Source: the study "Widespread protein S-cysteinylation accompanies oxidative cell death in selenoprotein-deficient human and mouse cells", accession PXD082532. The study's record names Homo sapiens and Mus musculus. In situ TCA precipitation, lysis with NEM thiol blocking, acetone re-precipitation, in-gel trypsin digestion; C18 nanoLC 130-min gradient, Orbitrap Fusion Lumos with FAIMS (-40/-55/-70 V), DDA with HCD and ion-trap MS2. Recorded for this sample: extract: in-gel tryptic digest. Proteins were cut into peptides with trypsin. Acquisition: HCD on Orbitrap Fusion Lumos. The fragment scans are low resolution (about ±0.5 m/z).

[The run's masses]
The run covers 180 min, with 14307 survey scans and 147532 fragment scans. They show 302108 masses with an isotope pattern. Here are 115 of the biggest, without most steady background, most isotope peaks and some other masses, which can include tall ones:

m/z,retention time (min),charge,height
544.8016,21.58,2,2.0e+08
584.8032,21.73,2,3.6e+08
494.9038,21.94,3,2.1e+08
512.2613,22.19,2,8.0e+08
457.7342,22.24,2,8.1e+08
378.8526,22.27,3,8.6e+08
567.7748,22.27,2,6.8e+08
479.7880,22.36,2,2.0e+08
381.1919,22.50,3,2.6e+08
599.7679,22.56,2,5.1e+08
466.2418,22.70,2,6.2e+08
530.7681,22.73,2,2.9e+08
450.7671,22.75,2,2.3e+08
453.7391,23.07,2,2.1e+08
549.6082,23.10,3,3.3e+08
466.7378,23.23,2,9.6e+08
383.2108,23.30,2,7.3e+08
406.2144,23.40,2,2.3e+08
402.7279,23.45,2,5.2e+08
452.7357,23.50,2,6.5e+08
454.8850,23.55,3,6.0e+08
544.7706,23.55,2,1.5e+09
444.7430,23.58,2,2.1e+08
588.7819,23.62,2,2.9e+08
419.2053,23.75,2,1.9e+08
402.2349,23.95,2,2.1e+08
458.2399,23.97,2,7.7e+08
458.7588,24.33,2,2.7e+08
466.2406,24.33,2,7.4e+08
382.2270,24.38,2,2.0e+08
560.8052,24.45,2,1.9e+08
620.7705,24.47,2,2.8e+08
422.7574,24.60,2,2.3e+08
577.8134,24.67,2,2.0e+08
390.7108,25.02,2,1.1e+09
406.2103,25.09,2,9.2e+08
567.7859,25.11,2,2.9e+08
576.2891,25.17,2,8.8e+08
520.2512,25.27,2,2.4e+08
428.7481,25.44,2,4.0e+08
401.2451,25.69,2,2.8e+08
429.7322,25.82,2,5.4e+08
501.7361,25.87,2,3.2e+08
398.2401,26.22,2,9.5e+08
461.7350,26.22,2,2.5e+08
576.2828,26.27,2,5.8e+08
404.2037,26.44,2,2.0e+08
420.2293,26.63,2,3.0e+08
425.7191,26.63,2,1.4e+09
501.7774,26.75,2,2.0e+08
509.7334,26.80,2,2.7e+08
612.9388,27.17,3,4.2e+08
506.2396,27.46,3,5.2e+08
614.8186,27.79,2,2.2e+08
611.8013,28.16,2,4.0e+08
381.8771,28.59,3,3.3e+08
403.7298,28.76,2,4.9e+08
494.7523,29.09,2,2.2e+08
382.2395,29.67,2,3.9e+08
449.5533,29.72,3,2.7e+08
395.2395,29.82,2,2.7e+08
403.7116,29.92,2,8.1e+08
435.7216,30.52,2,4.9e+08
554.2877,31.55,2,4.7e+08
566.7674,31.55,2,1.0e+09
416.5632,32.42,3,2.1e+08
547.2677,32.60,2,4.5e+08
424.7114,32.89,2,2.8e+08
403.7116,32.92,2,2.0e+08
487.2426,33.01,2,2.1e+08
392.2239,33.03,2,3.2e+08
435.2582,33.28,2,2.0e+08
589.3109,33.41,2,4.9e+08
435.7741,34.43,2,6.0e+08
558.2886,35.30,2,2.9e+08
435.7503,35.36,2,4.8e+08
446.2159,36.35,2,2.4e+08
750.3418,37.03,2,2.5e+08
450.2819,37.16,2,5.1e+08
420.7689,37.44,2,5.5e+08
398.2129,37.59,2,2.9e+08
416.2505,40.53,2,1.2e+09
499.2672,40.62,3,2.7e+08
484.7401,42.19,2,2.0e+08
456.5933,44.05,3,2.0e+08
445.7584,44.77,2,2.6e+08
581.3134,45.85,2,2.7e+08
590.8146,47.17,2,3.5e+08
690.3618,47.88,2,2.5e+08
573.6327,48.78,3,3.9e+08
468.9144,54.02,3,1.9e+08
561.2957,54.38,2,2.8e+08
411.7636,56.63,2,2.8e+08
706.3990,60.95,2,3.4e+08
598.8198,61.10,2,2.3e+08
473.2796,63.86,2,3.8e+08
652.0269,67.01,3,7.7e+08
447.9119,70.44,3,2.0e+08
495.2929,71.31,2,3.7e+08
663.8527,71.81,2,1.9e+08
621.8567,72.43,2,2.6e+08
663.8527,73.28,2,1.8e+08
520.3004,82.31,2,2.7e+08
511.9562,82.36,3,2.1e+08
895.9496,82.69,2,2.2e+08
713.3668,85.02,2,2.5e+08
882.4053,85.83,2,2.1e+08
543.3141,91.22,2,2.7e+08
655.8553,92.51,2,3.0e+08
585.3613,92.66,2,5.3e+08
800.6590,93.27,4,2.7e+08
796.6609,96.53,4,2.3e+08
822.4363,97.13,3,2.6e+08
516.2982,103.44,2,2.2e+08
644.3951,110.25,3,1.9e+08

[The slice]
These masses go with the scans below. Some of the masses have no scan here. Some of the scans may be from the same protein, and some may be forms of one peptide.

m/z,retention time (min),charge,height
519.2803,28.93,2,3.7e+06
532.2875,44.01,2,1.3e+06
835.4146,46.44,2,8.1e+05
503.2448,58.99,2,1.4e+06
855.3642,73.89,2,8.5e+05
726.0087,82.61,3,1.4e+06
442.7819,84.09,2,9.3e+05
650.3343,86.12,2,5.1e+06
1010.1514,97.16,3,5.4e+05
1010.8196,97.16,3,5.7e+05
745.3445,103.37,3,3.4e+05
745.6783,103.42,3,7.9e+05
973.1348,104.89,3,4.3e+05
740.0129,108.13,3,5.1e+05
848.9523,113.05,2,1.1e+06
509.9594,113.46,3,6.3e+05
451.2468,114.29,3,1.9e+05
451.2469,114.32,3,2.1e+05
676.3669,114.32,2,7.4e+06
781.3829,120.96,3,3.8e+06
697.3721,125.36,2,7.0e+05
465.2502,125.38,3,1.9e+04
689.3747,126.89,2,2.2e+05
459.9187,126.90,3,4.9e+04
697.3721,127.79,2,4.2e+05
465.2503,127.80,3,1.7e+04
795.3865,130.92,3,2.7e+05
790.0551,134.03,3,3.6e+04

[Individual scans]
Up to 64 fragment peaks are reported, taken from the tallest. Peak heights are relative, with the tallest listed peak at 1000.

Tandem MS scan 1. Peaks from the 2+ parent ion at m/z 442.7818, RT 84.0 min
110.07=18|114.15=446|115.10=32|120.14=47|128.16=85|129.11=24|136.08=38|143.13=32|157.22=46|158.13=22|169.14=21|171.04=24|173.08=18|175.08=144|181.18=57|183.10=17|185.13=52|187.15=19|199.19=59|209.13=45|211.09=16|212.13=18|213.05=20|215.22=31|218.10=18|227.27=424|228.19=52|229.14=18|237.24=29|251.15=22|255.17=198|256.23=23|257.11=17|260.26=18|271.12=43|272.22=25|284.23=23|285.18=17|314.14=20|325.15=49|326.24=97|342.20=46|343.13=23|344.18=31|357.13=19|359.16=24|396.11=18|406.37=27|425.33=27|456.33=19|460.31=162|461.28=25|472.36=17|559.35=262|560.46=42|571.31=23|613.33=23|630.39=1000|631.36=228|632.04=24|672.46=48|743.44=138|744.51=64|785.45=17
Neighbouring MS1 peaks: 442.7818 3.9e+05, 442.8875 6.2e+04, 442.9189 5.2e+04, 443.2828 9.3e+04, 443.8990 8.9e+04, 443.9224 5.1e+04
Proposed sequence: (ac)-VLAVTAIR, 85%
Interpreted peaks:
mz,ion
175.08,y1+
359.16,y3+
460.31,y4+
559.35,y5+
630.39,y6+
743.44,y7+
255.17,b2+
326.24,b3+
425.33,b4+
342.20,y3-NH3+
613.33,y6-NH3+
237.24,b2-H2O+
114.15,a1+
227.27,a2+
461.28,y4+ 13C
560.46,y5+ 13C
631.36,y6+ 13C
744.51,y7+ 13C

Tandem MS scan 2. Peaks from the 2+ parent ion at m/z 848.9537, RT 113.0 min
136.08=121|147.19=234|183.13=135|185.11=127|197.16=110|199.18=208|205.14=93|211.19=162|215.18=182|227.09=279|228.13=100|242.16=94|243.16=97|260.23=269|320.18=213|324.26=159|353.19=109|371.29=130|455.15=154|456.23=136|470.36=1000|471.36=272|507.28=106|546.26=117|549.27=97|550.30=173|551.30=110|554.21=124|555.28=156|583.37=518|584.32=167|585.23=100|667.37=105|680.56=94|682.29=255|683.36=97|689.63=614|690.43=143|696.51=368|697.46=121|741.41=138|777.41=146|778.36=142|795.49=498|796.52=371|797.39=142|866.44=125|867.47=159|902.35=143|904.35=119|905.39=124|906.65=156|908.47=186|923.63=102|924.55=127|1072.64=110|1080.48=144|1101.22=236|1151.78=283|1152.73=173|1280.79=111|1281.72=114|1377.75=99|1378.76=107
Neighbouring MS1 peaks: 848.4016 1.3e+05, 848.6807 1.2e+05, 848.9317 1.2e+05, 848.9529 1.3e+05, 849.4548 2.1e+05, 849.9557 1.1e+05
Proposed sequence: FGDPEC(nem)QVILPLLK, 99%
Interpreted peaks:
mz,ion
147.19,y1+
260.23,y2+
470.36,y4+
583.37,y5+
696.51,y6+
795.49,y7+
923.63,y8+
1151.78,y9+
1280.79,y10+
1377.75,y11+
689.63,y11++
205.14,b2+
320.18,b3+
546.26,b5+
902.35,b7+
242.16,y2-H2O+
243.16,y2-NH3+
906.65,y8-NH3+
471.36,y4+ 13C
584.32,y5+ 13C
697.46,y6+ 13C
1152.73,y9+ 13C
1378.76,y11+ 13C

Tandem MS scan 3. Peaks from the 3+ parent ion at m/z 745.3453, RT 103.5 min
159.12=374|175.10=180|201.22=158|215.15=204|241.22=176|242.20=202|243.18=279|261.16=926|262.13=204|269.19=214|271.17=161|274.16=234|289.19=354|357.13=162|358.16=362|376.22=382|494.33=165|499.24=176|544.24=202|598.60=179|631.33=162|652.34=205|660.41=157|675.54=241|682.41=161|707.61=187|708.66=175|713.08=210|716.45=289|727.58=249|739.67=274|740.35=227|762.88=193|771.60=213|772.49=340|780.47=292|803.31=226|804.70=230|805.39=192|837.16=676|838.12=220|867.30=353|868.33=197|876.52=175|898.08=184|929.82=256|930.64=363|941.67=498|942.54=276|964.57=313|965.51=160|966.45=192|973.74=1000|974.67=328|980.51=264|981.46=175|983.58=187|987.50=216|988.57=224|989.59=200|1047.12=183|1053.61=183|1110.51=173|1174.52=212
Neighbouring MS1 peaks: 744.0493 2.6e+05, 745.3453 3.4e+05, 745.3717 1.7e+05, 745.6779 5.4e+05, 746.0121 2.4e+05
Proposed sequence: (ac)-VFSWLQQEGHLSEEEM(ox)AR, 90%
Interpreted peaks:
mz,ion
175.10,y1+
867.30,y7+
980.51,y8+
1174.52,y10+
652.34,y11++
716.45,y12++
837.16,y14++
929.82,y15++
973.74,y16++
1047.12,y17++
289.19,b2+
376.22,b3+
803.31,b6+
271.17,b2-H2O+
358.16,b3-H2O+
544.24,b4-H2O+
261.16,a2+
675.54,b5+ or b11-H2O++
780.47,y6+ or y13++
739.67,precursor-H2O+++
159.12,immonium W
868.33,y7+ 13C
981.46,y8+ 13C

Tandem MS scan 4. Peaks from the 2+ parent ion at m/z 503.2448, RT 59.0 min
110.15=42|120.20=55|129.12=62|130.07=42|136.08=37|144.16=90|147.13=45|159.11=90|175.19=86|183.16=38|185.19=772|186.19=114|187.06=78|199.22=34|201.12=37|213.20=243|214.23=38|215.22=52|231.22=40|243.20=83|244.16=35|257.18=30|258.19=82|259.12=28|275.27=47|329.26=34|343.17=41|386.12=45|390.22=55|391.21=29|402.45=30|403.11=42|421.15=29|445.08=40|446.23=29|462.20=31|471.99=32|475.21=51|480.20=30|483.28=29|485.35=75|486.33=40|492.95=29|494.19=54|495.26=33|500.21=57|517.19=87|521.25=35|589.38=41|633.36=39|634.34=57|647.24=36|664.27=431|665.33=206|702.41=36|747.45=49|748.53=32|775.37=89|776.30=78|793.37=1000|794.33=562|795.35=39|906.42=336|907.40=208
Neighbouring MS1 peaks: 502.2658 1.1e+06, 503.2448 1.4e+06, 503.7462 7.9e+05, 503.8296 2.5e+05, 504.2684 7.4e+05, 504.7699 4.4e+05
Proposed sequence: VLEFNC(nem)R, 99%
Interpreted peaks:
mz,ion
175.19,y1+
403.11,y2+
517.19,y3+
664.27,y4+
793.37,y5+
906.42,y6+
213.20,b2+
500.21,y3-NH3+
647.24,y4-NH3+
775.37,y5-H2O+
185.19,a2+
120.20,immonium F
665.33,y4+ 13C
794.33,y5+ 13C
907.40,y6+ 13C

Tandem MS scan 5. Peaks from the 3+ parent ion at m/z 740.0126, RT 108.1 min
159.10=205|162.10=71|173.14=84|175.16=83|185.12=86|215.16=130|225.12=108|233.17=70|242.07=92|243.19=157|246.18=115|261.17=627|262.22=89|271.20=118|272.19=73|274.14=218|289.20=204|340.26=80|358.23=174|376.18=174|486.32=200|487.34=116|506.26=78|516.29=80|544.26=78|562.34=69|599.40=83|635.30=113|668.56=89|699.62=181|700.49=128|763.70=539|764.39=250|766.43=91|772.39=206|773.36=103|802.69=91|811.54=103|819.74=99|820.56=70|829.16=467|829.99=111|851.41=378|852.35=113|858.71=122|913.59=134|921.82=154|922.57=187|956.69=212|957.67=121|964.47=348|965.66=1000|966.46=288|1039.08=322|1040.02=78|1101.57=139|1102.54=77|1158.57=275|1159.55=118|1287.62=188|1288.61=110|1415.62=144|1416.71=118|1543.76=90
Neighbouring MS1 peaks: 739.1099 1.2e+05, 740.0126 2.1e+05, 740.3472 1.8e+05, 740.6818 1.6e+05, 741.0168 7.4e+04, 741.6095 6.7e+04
Against scan 3, this peptide measures about 16.00 Da lighter. The peaks in common include scan 3's b2+, b3+ and y1+. Moved by the same mass, divided by the ion's charge: that scan's y7+ to 851.41, y8+ to 964.47, y10+ to 1158.57, y14++ to 829.16, y16++ to 965.66.
Proposed sequence: (ac)-VFSWLQQEGHLSEEEMAR, 70%
Interpreted peaks:
mz,ion
175.16,y1+
246.18,y2+
506.26,y4+
635.30,y5+
764.39,y6+
851.41,y7+
964.47,y8+
1101.57,y9+
1158.57,y10+
1287.62,y11+
1415.62,y12+
1543.76,y13+
772.39,y13++
829.16,y14++
965.66,y16++
1039.08,y17++
289.20,b2+
376.18,b3+
562.34,b4+
956.69,y16-H2O++
271.20,b2-H2O+
358.23,b3-H2O+
544.26,b4-H2O+
261.17,a2+
921.82,y15++ or b15++
159.10,immonium W
852.35,y7+ 13C
1102.54,y9+ 13C
1159.55,y10+ 13C
1288.61,y11+ 13C
1416.71,y12+ 13C

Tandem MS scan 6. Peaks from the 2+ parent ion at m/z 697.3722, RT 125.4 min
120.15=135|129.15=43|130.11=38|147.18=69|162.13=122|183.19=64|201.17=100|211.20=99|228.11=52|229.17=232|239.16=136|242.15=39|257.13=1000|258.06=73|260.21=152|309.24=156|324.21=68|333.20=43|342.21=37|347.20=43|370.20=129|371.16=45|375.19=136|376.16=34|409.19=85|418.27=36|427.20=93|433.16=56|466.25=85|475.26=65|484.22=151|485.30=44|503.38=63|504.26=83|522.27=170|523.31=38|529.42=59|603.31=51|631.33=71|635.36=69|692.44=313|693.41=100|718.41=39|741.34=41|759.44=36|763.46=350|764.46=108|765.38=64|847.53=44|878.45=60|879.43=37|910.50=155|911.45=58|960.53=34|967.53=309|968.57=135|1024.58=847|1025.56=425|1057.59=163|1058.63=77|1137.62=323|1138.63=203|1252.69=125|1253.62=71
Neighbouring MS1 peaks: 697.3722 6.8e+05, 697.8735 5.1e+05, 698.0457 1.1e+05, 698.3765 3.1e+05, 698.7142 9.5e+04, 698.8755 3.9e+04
Proposed sequence: (ac)-VDLGGFAGLFDLK, 85%
Interpreted peaks:
mz,ion
147.18,y1+
260.21,y2+
375.19,y3+
522.27,y4+
635.36,y5+
692.44,y6+
763.46,y7+
910.50,y8+
967.53,y9+
1024.58,y10+
1137.62,y11+
1252.69,y12+
257.13,b2+
370.20,b3+
427.20,b4+
484.22,b5+
631.33,b6+
759.44,b8+
129.15,y1-H2O+
242.15,y2-H2O+
504.26,y4-H2O+
475.26,y9-H2O++
239.16,b2-H2O+
409.19,b4-H2O+
466.25,b5-H2O+
741.34,b8-H2O+
229.17,a2+
342.21,a3+
603.31,a6+
120.15,immonium F
371.16,b3+ 13C
376.16,y3+ 13C
485.30,b5+ 13C
523.31,y4+ 13C
693.41,y6+ 13C
764.46,y7+ 13C
911.45,y8+ 13C
968.57,y9+ 13C
1025.56,y10+ 13C
1138.63,y11+ 13C
1253.62,y12+ 13C

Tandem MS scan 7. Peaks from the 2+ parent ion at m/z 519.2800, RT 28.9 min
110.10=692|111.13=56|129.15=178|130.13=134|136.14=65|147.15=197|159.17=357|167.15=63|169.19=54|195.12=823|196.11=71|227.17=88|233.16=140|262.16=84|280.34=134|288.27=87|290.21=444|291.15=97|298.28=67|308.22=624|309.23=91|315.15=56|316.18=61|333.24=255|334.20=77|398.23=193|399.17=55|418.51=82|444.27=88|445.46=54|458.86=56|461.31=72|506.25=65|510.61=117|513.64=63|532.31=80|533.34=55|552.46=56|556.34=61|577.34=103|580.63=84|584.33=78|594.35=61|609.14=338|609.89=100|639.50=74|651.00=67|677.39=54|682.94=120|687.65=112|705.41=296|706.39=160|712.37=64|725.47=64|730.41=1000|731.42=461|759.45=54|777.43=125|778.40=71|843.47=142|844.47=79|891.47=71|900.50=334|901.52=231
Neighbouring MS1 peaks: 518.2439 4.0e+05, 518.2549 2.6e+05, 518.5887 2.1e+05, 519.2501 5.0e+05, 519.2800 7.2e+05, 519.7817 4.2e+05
Proposed sequence: HGIPTAQWK, 99%
Interpreted peaks:
mz,ion
147.15,y1+
333.24,y2+
461.31,y3+
532.31,y4+
730.41,y6+
843.47,y7+
900.50,y8+
195.12,b2+
308.22,b3+
506.25,b5+
577.34,b6+
705.41,b7+
891.47,b8+
129.15,y1-H2O+
315.15,y2-H2O+
316.18,y2-NH3+
444.27,y3-NH3+
712.37,y6-H2O+
290.21,b3-H2O+
167.15,a2+
677.39,a7+
280.34,a3+ or b6-H2O++
510.61,precursor-H2O++
159.17,immonium W
706.39,b7+ 13C
731.42,y6+ 13C
844.47,y7+ 13C
901.52,y8+ 13C

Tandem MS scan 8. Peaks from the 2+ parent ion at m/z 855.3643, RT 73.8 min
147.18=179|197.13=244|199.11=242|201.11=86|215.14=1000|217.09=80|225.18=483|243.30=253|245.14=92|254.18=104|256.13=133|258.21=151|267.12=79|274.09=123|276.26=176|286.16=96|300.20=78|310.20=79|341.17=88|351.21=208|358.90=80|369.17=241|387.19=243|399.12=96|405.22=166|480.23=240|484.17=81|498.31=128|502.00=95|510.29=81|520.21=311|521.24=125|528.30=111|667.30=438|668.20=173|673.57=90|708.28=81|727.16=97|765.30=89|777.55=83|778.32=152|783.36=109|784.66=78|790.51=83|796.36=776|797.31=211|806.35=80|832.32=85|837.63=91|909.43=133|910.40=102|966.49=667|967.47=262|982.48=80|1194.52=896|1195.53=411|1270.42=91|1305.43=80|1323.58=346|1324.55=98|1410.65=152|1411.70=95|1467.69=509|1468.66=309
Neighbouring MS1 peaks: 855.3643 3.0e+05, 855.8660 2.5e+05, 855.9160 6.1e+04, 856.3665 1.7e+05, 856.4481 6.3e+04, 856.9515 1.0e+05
Proposed sequence: ELGSEC(nem)GIEFDEEK, 99%
Interpreted peaks:
mz,ion
147.18,y1+
276.26,y2+
405.22,y3+
520.21,y4+
667.30,y5+
796.36,y6+
909.43,y7+
966.49,y8+
1194.52,y9+
1323.58,y10+
1410.65,y11+
1467.69,y12+
243.30,b2+
300.20,b3+
387.19,b4+
258.21,y2-H2O+
778.32,y6-H2O+
225.18,b2-H2O+
369.17,b4-H2O+
498.31,b5-H2O+
783.36,b7-H2O+
215.14,a2+
521.24,y4+ 13C
668.20,y5+ 13C
797.31,y6+ 13C
967.47,y8+ 13C
1195.53,y9+ 13C
1324.55,y10+ 13C
1411.70,y11+ 13C
1468.66,y12+ 13C

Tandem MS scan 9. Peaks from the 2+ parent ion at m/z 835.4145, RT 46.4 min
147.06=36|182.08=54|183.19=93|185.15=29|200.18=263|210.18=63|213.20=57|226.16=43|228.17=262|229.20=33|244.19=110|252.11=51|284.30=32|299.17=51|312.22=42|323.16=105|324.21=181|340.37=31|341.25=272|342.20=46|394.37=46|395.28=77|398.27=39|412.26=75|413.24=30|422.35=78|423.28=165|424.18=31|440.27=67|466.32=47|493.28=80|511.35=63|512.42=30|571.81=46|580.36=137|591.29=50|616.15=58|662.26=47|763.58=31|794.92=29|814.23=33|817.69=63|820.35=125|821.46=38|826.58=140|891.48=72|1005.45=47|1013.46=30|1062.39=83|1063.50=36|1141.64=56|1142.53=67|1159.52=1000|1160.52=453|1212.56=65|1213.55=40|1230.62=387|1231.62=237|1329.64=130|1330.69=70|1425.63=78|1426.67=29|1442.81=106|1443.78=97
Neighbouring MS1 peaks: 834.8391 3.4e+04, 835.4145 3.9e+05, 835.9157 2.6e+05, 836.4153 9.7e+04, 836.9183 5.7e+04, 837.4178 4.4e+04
Proposed sequence: QVLVAPGNAGTAC(nem)SEK, 99%
Interpreted peaks:
mz,ion
147.06,y1+
662.26,y5+
820.35,y7+
891.48,y8+
1005.45,y9+
1062.39,y10+
1159.52,y11+
1230.62,y12+
1329.64,y13+
1442.81,y14+
228.17,b2+
341.25,b3+
440.27,b4+
511.35,b5+
1141.64,y11-H2O+
1142.53,y11-NH3+
1212.56,y12-H2O+
1425.63,y14-NH3+
210.18,b2-H2O+
323.16,b3-H2O+
324.21,b3-NH3+
422.35,b4-H2O+
423.28,b4-NH3+
493.28,b5-H2O+
200.18,a2+
412.26,a4+
580.36,a6+ or y11++
826.58,precursor-H2O++
424.18,b4-NH3+ 13C
821.46,y7+ 13C
1063.50,y10+ 13C
1160.52,y11+ 13C
1231.62,y12+ 13C
1330.69,y13+ 13C
1426.67,y14-NH3+ 13C
1443.78,y14+ 13C

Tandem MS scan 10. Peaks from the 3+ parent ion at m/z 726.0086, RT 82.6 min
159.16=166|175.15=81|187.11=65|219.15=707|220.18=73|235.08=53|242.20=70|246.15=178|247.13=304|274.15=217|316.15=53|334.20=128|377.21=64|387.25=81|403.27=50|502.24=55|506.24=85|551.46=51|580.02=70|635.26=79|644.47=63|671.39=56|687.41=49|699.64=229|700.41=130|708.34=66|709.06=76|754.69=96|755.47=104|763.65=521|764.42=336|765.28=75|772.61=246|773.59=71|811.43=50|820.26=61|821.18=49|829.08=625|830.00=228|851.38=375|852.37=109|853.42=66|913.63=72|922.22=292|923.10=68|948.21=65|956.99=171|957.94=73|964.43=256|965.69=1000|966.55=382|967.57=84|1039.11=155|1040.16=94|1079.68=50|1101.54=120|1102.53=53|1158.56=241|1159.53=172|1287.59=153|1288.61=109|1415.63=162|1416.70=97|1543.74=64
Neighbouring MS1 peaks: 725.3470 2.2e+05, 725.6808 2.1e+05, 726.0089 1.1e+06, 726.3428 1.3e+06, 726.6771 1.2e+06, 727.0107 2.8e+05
Proposed sequence: VFSWLQQEGHLSEEEMAR, 99%
Interpreted peaks:
mz,ion
175.15,y1+
246.15,y2+
377.21,y3+
506.24,y4+
635.26,y5+
851.38,y7+
964.43,y8+
1101.54,y9+
551.46,y9++
1158.56,y10+
580.02,y10++
387.25,y10+++
1287.59,y11+
644.47,y11++
1415.63,y12+
708.34,y12++
1543.74,y13+
772.61,y13++
829.08,y14++
922.22,y15++
965.69,y16++
1039.11,y17++
247.13,b2+
334.20,b3+
316.15,b3-H2O+
502.24,b4-H2O+
219.15,a2+
159.16,immonium W
852.37,y7+ 13C
1102.53,y9+ 13C
1159.53,y10+ 13C
1288.61,y11+ 13C
1416.70,y12+ 13C

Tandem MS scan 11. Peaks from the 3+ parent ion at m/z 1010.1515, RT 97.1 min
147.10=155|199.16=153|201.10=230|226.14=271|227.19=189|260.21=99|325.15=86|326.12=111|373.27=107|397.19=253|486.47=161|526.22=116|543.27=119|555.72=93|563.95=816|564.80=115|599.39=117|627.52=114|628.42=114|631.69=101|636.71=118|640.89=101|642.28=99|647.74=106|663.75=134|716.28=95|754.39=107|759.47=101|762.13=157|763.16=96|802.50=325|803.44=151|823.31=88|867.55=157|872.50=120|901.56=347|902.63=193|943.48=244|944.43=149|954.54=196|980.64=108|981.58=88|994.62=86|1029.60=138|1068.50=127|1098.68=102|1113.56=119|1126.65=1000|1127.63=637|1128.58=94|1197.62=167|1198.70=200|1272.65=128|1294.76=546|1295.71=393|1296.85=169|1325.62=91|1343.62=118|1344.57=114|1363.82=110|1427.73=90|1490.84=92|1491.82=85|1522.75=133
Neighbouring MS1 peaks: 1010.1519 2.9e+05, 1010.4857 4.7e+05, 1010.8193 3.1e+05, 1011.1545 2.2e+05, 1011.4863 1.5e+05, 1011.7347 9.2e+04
Proposed sequence: LLEGDGGPNTGGM(ox)GAYC(nem)PAPQVSNDLLLK, 99%
Interpreted peaks:
mz,ion
147.10,y1+
260.21,y2+
373.27,y3+
486.47,y4+
802.50,y7+
901.56,y8+
1029.60,y9+
1126.65,y10+
563.95,y10++
1197.62,y11+
1294.76,y12+
1522.75,y13+
762.13,y13++
642.28,b7+
954.54,b10+
1068.50,b12+
636.71,b14++
1343.62,b15+
1325.62,b15-H2O+
199.16,a2+
803.44,y7+ 13C
902.63,y8+ 13C
1127.63,y10+ 13C
1295.71,y12+ 13C
1344.57,b15+ 13C

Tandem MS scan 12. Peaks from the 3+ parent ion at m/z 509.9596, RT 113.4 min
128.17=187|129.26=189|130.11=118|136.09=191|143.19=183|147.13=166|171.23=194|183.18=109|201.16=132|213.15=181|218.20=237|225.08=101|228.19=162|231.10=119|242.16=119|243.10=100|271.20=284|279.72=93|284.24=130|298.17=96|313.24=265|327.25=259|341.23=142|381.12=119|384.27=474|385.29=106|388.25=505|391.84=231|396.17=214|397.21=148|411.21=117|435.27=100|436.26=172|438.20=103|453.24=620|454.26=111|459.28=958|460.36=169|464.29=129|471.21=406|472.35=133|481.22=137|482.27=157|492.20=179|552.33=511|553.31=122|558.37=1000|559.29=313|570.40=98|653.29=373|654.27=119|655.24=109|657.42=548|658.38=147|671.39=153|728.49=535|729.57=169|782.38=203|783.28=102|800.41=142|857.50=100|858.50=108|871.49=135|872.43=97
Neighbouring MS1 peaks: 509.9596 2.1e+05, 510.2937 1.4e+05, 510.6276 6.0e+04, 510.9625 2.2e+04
Proposed sequence: (ac)-LDLSVTEAVVAGIAK, 85%
Interpreted peaks:
mz,ion
147.13,y1+
218.20,y2+
388.25,y4+
459.28,y5+
558.37,y6+
279.72,y6++
657.42,y7+
728.49,y8+
857.50,y9+
271.20,b2+
384.27,b3+
471.21,b4+
570.40,b5+
671.39,b6+
800.41,b7+
871.49,b8+
436.26,b8++
201.16,y2-NH3+
313.24,y3-H2O+
453.24,b4-H2O+
552.33,b5-H2O+
653.29,b6-H2O+
782.38,b7-H2O+
391.84,b7-H2O++
385.29,b3+ 13C
454.26,b4-H2O+ 13C
460.36,y5+ 13C
472.35,b4+ 13C
553.31,b5-H2O+ 13C
559.29,y6+ 13C
654.27,b6-H2O+ 13C
658.38,y7+ 13C
729.57,y8+ 13C
783.28,b7-H2O+ 13C
872.43,b8+ 13C

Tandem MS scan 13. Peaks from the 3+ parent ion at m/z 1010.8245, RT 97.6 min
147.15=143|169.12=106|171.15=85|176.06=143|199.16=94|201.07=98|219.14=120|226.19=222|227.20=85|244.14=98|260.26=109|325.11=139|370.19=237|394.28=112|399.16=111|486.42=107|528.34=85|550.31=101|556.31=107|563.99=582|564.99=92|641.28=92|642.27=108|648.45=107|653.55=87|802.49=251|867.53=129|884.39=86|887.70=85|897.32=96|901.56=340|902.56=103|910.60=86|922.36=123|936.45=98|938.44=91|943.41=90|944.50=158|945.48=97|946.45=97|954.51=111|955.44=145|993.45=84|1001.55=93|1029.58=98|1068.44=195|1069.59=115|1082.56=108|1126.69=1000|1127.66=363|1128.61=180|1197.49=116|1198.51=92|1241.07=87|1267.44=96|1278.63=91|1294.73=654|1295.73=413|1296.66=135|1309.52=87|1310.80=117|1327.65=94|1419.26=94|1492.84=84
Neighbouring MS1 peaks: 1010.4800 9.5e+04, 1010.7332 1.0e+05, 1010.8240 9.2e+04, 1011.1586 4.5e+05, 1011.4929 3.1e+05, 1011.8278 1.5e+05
Proposed sequence: LLEGDGGPNTGGM(ox)GAYC(nem)PAPQVSNDLLLK as its M+2 isotope, 98%
Interpreted peaks:
mz,ion
147.15,y1+
260.26,y2+
486.42,y4+
802.49,y7+
901.56,y8+
1029.58,y9+
1126.69,y10+
563.99,y10++
1294.73,y12+
528.34,b5+
642.27,b7+
954.51,b10+
1068.44,b12+
936.45,b10-H2O+
993.45,b11-H2O+
1197.49,b13-H2O+
199.16,a2+
902.56,y8+ 13C
1069.59,b12+ 13C
1127.66,y10+ 13C
1295.73,y12+ 13C

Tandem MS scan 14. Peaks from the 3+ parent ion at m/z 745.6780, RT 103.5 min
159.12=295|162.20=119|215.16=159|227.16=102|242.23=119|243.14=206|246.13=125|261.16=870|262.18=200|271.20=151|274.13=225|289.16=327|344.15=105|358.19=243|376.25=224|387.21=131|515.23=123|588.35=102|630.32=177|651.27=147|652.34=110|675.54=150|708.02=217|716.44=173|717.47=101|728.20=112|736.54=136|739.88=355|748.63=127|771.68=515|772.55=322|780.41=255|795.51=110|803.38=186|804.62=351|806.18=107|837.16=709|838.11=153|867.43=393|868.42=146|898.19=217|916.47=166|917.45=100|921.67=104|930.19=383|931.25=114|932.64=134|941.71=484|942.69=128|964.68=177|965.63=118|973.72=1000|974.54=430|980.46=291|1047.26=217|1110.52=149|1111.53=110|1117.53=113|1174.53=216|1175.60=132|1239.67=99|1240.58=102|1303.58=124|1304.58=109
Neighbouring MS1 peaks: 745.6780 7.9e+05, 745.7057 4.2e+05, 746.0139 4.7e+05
Against scan 3, this peptide measures about 1.00 Da heavier. Recurring here: scan 3's y7+, y8+, y10+, y12++, y14++, y15++, y16++ and y17++.
Proposed sequence: (carb)-VFSWLQQEGHLSEEEM(ox)AR, 80%
Interpreted peaks:
mz,ion
246.13,y2+
651.27,y5+
780.41,y6+
867.43,y7+
980.46,y8+
1117.53,y9+
1174.53,y10+
1303.58,y11+
716.44,y12++
837.16,y14++
930.19,y15++
973.72,y16++
1047.26,y17++
804.62,b6+
932.64,b7+
376.25,y3-NH3+
964.68,y16-H2O++
739.88,precursor-H2O+++
159.12,immonium W
868.42,y7+ 13C
1175.60,y10+ 13C
1304.58,y11+ 13C

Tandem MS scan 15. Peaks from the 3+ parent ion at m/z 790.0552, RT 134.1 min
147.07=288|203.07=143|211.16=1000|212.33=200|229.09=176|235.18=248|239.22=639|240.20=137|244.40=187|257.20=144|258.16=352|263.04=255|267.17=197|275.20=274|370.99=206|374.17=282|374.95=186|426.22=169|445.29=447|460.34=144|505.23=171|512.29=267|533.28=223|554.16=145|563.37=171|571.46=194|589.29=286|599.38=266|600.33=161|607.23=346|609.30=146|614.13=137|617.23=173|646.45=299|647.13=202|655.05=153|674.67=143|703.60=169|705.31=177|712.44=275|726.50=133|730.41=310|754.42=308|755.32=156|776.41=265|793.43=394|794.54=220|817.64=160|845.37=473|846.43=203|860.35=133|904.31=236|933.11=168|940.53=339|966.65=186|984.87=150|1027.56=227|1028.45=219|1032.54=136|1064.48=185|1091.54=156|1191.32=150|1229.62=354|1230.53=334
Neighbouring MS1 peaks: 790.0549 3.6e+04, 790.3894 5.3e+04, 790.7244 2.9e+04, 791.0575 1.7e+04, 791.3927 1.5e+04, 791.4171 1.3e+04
Proposed sequence: (+26)-VIFSGSLDFFSDSFFNSAVQK, 85%
Interpreted peaks:
mz,ion
147.07,y1+
275.20,y2+
374.17,y3+
445.29,y4+
646.45,y6+
793.43,y7+
940.53,y8+
1027.56,y9+
1229.62,y11+
239.22,b2+
617.23,b6+
730.41,b7+
845.37,b8+
614.13,b11++
257.20,y2-H2O+
258.16,y2-NH3+
776.41,y7-NH3+
512.29,b5-H2O+
599.38,b6-H2O+
712.44,b7-H2O+
211.16,a2+
794.54,y7+ 13C
846.43,b8+ 13C
1230.53,y11+ 13C

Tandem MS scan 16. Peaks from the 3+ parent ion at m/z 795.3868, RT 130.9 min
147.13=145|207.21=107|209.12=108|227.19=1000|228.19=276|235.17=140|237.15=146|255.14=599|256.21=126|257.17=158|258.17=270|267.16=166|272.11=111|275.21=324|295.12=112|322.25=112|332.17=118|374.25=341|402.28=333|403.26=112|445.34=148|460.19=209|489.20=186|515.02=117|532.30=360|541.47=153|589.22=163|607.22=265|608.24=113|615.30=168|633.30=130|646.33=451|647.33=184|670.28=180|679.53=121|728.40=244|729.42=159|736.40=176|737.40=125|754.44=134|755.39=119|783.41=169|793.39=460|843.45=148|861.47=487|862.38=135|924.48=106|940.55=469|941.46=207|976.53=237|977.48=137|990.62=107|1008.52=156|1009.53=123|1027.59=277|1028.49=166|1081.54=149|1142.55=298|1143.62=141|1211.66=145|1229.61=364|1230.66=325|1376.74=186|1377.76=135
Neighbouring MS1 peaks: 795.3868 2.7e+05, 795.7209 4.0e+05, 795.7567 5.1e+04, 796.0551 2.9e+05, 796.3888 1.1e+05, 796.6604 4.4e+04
Compared with scan 15, this peptide measures about 15.99 Da heavier. The peaks in common include that scan's y2+, y3+, y4+, y6+, y7+, y8+, y9+ and y11+. Moved by the same mass: scan 15's b2+ to 255.14, b6+ to 633.30, b8+ to 861.47.
Proposed sequence: (ac)-VIFSGSLDFFSDSFFNSAVQK, 75%
Interpreted peaks:
mz,ion
147.13,y1+
275.21,y2+
374.25,y3+
445.34,y4+
532.30,y5+
646.33,y6+
793.39,y7+
940.55,y8+
1027.59,y9+
1142.55,y10+
1229.61,y11+
1376.74,y12+
255.14,b2+
402.28,b3+
489.20,b4+
633.30,b6+
861.47,b8+
1008.52,b9+
679.53,b12++
257.17,y2-H2O+
258.17,y2-NH3+
237.15,b2-H2O+
728.40,b7-H2O+
843.45,b8-H2O+
227.19,a2+
615.30,y11++ or b6-H2O+
403.26,b3+ 13C
647.33,y6+ 13C
862.38,b8+ 13C
941.46,y8+ 13C
1028.49,y9+ 13C
1143.62,y10+ 13C
1230.66,y11+ 13C
1377.76,y12+ 13C

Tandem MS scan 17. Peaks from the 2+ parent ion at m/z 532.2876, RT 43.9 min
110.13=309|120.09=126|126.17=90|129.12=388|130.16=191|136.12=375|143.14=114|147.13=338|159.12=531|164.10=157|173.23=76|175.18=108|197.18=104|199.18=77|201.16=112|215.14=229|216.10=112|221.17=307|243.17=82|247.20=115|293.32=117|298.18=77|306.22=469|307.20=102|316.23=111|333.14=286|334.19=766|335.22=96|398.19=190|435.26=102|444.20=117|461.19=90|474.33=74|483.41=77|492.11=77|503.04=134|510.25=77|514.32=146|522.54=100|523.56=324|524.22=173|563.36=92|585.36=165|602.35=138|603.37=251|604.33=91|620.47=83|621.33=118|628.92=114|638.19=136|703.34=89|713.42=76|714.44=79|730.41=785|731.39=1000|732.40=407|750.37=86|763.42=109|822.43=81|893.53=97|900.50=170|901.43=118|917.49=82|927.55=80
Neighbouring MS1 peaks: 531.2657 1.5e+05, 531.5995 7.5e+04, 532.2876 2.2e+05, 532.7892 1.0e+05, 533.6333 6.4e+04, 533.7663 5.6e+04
Relative to scan 7, this peptide measures about 26.02 Da heavier. Shared peaks include that scan's y1+, y2+, y3+, y6+ and y8+. Shifted by that mass: that scan's b2+ to 221.17, b3+ to 334.19, b6+ to 603.37, b7+ to 731.39, b8+ to 917.49.
Proposed sequence: (+26)-HGIPTAQWK, 80%
Interpreted peaks:
mz,ion
147.13,y1+
333.14,y2+
461.19,y3+
730.41,y6+
900.50,y8+
164.10,b1+
221.17,b2+
334.19,b3+
603.37,b6+
731.39,b7+
917.49,b8+
129.12,y1-H2O+
444.20,y3-NH3+
514.32,b5-H2O+
585.36,b6-H2O+
714.44,b7-NH3+
136.12,a1+
306.22,a3+
316.23,b3-H2O+ or y2-NH3+
523.56,precursor-H2O++
110.13,immonium H
159.12,immonium W
604.33,b6+ 13C
732.40,b7+ 13C
901.43,y8+ 13C

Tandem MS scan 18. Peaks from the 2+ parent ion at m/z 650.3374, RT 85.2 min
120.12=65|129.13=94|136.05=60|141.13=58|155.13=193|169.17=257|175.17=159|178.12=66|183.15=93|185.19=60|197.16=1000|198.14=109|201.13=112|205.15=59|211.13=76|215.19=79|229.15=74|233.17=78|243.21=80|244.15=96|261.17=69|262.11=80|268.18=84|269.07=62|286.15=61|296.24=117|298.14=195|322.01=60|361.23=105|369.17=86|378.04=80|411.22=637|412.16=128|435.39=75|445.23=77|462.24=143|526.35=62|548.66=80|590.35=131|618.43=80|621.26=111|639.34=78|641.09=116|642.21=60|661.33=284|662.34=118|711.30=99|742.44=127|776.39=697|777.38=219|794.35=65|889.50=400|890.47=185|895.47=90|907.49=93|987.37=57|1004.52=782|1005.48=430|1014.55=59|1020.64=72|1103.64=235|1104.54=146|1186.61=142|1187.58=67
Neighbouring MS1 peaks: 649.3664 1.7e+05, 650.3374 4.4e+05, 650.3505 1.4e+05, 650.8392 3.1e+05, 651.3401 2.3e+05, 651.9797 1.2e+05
Proposed sequence: (+26)-LGVDLDAQTWR, 80%
Interpreted peaks:
mz,ion
175.17,y1+
361.23,y2+
462.24,y3+
590.35,y4+
661.33,y5+
776.39,y6+
889.50,y7+
1004.52,y8+
1103.64,y9+
197.16,b2+
296.24,b3+
411.22,b4+
639.34,b6+
621.26,b6-H2O+
169.17,a2+
268.18,a3+
412.16,b4+ 13C
662.34,y5+ 13C
777.38,y6+ 13C
890.47,y7+ 13C
1005.48,y8+ 13C
1104.54,y9+ 13C

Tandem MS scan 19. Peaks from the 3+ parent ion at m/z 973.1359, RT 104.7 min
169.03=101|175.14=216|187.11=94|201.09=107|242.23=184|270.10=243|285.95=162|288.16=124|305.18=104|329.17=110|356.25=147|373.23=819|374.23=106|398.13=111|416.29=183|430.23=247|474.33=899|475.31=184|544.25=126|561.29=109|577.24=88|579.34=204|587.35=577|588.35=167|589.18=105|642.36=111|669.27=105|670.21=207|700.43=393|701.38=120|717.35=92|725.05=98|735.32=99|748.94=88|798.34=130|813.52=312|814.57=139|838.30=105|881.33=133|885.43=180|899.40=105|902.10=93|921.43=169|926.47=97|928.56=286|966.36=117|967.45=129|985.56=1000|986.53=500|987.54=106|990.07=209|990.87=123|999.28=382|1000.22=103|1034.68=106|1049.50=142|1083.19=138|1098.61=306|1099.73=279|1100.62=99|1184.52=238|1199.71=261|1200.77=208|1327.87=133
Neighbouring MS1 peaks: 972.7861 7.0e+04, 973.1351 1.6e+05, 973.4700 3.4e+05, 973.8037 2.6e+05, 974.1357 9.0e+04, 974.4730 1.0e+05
Proposed sequence: SSLQYSSPAPDGC(nem)GDQTLGDLLLTPTR, 99%
Interpreted peaks:
mz,ion
175.14,y1+
373.23,y3+
187.11,y3++
474.33,y4+
587.35,y5+
700.43,y6+
813.52,y7+
928.56,y8+
985.56,y9+
1098.61,y10+
1199.71,y11+
1327.87,y12+
999.28,y18++
1034.68,y19++
1083.19,y20++
288.16,b3+
416.29,b4+
579.34,b5+
921.43,b9+
356.25,y3-NH3+
270.10,b3-H2O+
561.29,b5-H2O+
735.32,b7-H2O+
374.23,y3+ 13C
475.31,y4+ 13C
588.35,y5+ 13C
701.38,y6+ 13C
814.57,y7+ 13C
986.53,y9+ 13C
1200.77,y11+ 13C

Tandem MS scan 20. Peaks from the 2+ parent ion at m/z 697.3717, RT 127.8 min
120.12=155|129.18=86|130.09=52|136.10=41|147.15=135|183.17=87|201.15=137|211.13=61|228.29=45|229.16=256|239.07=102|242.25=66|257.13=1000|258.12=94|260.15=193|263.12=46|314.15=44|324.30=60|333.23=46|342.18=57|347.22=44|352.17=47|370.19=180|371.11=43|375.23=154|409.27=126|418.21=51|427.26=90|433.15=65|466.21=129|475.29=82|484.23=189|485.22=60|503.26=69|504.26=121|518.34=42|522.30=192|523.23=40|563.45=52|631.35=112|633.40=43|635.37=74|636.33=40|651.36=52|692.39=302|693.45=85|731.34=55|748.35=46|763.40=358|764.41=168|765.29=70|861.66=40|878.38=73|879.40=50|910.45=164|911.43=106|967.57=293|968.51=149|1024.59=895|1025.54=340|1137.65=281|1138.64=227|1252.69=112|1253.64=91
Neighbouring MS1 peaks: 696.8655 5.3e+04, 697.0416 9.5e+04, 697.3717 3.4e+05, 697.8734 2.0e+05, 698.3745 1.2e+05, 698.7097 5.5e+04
Same precursor as scan 6, but 2 min later. Shared peaks include scan 6's y5+, y6+, y7+, y8+, y9+, y10+, y11+ and y12+.
Proposed sequence: (ac)-VDLGGFAGLFDLK, 85%
Interpreted peaks:
mz,ion
147.15,y1+
260.15,y2+
375.23,y3+
522.30,y4+
635.37,y5+
692.39,y6+
763.40,y7+
910.45,y8+
967.57,y9+
1024.59,y10+
1137.65,y11+
1252.69,y12+
257.13,b2+
370.19,b3+
427.26,b4+
484.23,b5+
631.35,b6+
129.18,y1-H2O+
242.25,y2-H2O+
504.26,y4-H2O+
475.29,y9-H2O++
239.07,b2-H2O+
352.17,b3-H2O+
409.27,b4-H2O+
466.21,b5-H2O+
229.16,a2+
342.18,a3+
731.34,a8+
120.12,immonium F
371.11,b3+ 13C
485.22,b5+ 13C
523.23,y4+ 13C
636.33,y5+ 13C
693.45,y6+ 13C
764.41,y7+ 13C
911.43,y8+ 13C
968.51,y9+ 13C
1025.54,y10+ 13C
1138.64,y11+ 13C
1253.64,y12+ 13C

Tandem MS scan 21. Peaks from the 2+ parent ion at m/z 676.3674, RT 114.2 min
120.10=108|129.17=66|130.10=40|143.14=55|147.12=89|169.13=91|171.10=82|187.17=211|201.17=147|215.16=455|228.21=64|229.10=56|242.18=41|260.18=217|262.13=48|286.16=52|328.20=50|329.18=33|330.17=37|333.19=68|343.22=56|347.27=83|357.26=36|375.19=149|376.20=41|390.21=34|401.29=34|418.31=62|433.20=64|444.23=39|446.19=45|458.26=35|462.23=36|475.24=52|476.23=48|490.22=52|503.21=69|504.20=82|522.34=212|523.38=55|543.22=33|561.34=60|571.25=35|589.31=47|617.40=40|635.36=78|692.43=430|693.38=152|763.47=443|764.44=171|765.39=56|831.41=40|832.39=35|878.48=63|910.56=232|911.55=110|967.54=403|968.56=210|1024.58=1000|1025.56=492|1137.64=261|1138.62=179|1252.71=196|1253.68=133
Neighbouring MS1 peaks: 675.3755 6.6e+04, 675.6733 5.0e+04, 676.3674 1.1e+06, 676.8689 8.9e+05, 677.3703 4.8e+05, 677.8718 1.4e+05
Compared with scan 20, the neutral mass is about 42.01 Da lighter. Shared peaks include scan 20's y5+, y6+, y7+, y8+, y9+, y10+, y11+ and y12+. Shifted by that mass: that scan's b2+ to 215.16, b3+ to 328.20, b6+ to 589.31.
Proposed sequence: VDLGGFAGLFDLK, 99%
Interpreted peaks:
mz,ion
147.12,y1+
260.18,y2+
375.19,y3+
522.34,y4+
635.36,y5+
692.43,y6+
763.47,y7+
910.56,y8+
967.54,y9+
1024.58,y10+
1137.64,y11+
1252.71,y12+
215.16,b2+
328.20,b3+
589.31,b6+
129.17,y1-H2O+
242.18,y2-H2O+
617.40,y5-H2O+
571.25,b6-H2O+
187.17,a2+
561.34,a6+
120.10,immonium F
376.20,y3+ 13C
523.38,y4+ 13C
693.38,y6+ 13C
764.44,y7+ 13C
911.55,y8+ 13C
968.56,y9+ 13C
1025.56,y10+ 13C
1138.62,y11+ 13C
1253.68,y12+ 13C

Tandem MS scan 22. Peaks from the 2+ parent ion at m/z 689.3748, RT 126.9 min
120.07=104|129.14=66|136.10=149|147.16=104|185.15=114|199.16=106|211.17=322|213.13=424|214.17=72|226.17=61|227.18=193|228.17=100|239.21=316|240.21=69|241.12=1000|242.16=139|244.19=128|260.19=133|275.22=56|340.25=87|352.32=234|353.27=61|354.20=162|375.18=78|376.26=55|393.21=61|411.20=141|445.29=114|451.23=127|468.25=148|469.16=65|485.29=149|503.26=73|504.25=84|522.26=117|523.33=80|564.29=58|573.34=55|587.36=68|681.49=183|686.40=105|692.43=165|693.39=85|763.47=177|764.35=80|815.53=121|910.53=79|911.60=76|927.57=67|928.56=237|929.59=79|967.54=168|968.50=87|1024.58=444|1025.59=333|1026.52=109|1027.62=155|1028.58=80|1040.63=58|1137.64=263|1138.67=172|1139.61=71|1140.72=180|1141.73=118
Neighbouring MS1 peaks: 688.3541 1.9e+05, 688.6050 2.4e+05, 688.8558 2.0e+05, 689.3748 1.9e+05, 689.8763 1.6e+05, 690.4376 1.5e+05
Compared with scan 21, this peptide measures about 26.01 Da heavier. Recurring here: that scan's y3+, y4+, y6+, y7+, y8+, y9+, y10+ and y11+. Moved by the same mass: scan 21's b2+ to 241.12, b3+ to 354.20.
Proposed sequence: (+26)-VDLGGFAGLFDLK, 85%
Interpreted peaks:
mz,ion
147.16,y1+
260.19,y2+
375.18,y3+
522.26,y4+
692.43,y6+
763.47,y7+
910.53,y8+
967.54,y9+
1024.58,y10+
1137.64,y11+
241.12,b2+
354.20,b3+
411.20,b4+
468.25,b5+
686.40,b7+
129.14,y1-H2O+
504.25,y4-H2O+
393.21,b4-H2O+
451.23,b5-NH3+
213.13,a2+
587.36,a6+
120.07,immonium F
693.39,y6+ 13C
764.35,y7+ 13C
968.50,y9+ 13C
1025.59,y10+ 13C
1138.67,y11+ 13C

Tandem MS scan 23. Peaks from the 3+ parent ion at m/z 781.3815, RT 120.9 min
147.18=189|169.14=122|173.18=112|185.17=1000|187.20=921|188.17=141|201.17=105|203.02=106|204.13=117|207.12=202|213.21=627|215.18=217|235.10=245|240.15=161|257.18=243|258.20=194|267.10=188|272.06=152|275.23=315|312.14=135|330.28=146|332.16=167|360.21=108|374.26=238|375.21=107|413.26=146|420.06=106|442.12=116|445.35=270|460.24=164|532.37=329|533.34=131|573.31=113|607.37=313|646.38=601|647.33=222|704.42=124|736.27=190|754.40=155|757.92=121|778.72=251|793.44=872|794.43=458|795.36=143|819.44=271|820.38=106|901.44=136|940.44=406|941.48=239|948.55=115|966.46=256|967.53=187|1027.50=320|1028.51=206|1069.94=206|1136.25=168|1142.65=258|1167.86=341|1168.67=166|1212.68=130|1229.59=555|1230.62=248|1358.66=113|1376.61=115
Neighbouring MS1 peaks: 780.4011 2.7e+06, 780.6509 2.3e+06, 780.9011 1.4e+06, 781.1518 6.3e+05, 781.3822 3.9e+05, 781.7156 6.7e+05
Compared with scan 15, the neutral mass is about 26.02 Da lighter. Shared peaks include scan 15's y2+, y3+, y4+, y6+, y7+, y8+, y9+ and y11+. Shifted by that mass: that scan's b2+ to 213.21, b7+ to 704.42, b8+ to 819.44.
Proposed sequence: VIFSGSLDFFSDSFFNSAVQK, 99%
Interpreted peaks:
mz,ion
147.18,y1+
275.23,y2+
374.26,y3+
445.35,y4+
532.37,y5+
646.38,y6+
793.44,y7+
940.44,y8+
1027.50,y9+
1142.65,y10+
1229.59,y11+
1376.61,y12+
213.21,b2+
360.21,b3+
704.42,b7+
819.44,b8+
966.46,b9+
257.18,y2-H2O+
1358.66,y12-H2O+
573.31,b6-H2O+
185.17,a2+
332.16,a3+
948.55,b9-H2O+ or y17++
533.34,y5+ 13C
647.33,y6+ 13C
794.43,y7+ 13C
820.38,b8+ 13C
941.48,y8+ 13C
967.53,b9+ 13C
1028.51,y9+ 13C
1230.62,y11+ 13C

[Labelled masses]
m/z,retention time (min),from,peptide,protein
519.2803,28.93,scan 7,HGIPTAQWK,GART
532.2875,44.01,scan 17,(+26)-HGIPTAQWK (uncertain),"GART, if the peptide is right"
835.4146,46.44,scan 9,QVLVAPGNAGTAC(nem)SEK,GART
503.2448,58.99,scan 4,VLEFNC(nem)R,GART
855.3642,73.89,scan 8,ELGSEC(nem)GIEFDEEK,DDOST
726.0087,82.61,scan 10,VFSWLQQEGHLSEEEMAR,GART
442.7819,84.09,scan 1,(ac)-VLAVTAIR,GART
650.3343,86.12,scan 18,(+26)-LGVDLDAQTWR (uncertain),"GART, if the peptide is right"
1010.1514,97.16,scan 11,LLEGDGGPNTGGM(ox)GAYC(nem)PAPQVSNDLLLK,GART
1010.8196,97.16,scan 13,LLEGDGGPNTGGM(ox)GAYC(nem)PAPQVSNDLLLK as its M+2 isotope,GART
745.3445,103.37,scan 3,(ac)-VFSWLQQEGHLSEEEM(ox)AR,GART
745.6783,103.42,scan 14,(carb)-VFSWLQQEGHLSEEEM(ox)AR (uncertain),"GART, if the peptide is right"
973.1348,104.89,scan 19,SSLQYSSPAPDGC(nem)GDQTLGDLLLTPTR,GART
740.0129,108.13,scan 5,(ac)-VFSWLQQEGHLSEEEMAR (uncertain),"GART, if the peptide is right"
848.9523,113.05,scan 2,FGDPEC(nem)QVILPLLK,GART
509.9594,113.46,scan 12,(ac)-LDLSVTEAVVAGIAK,GART
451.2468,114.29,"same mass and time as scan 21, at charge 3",VDLGGFAGLFDLK,GART
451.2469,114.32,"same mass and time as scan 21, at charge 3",VDLGGFAGLFDLK,GART
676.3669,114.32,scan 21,VDLGGFAGLFDLK,GART
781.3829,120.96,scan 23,VIFSGSLDFFSDSFFNSAVQK,DDOST
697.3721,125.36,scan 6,(ac)-VDLGGFAGLFDLK,GART
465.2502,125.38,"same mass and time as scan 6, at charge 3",(ac)-VDLGGFAGLFDLK,GART
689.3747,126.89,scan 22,(+26)-VDLGGFAGLFDLK,GART
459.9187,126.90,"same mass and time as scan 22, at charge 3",(+26)-VDLGGFAGLFDLK,GART
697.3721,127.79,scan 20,(ac)-VDLGGFAGLFDLK,GART
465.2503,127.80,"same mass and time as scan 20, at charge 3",(ac)-VDLGGFAGLFDLK,GART
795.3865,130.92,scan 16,(ac)-VIFSGSLDFFSDSFFNSAVQK (uncertain),"DDOST, if the peptide is right"
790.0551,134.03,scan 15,(+26)-VIFSGSLDFFSDSFFNSAVQK,DDOST

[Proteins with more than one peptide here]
- Scans 1, 2, 3, 4, 6, 7, 9, 10, 11, 12, 13, 19, 20, 21 and 22: 10 peptides of Trifunctional purine biosynthetic protein adenosine-3 (GART, P22102, Homo sapiens). These scans cover residues 29-44, 117-125, 221-249, 286-306, 386-393, 468-480, 543-557, 634-660 and 712-729 of its 1010 residues. Scans 5, 14, 17 and 18 may belong here too.
- Scans 8, 15 and 23: 2 peptides of Dolichyl-diphosphooligosaccharide--protein glycosyltransferase 48 kDa subunit (DDOST, P39656, Homo sapiens). These scans cover residues 140-153 and 255-275 of its 456 residues. Scan 16 may belong here too.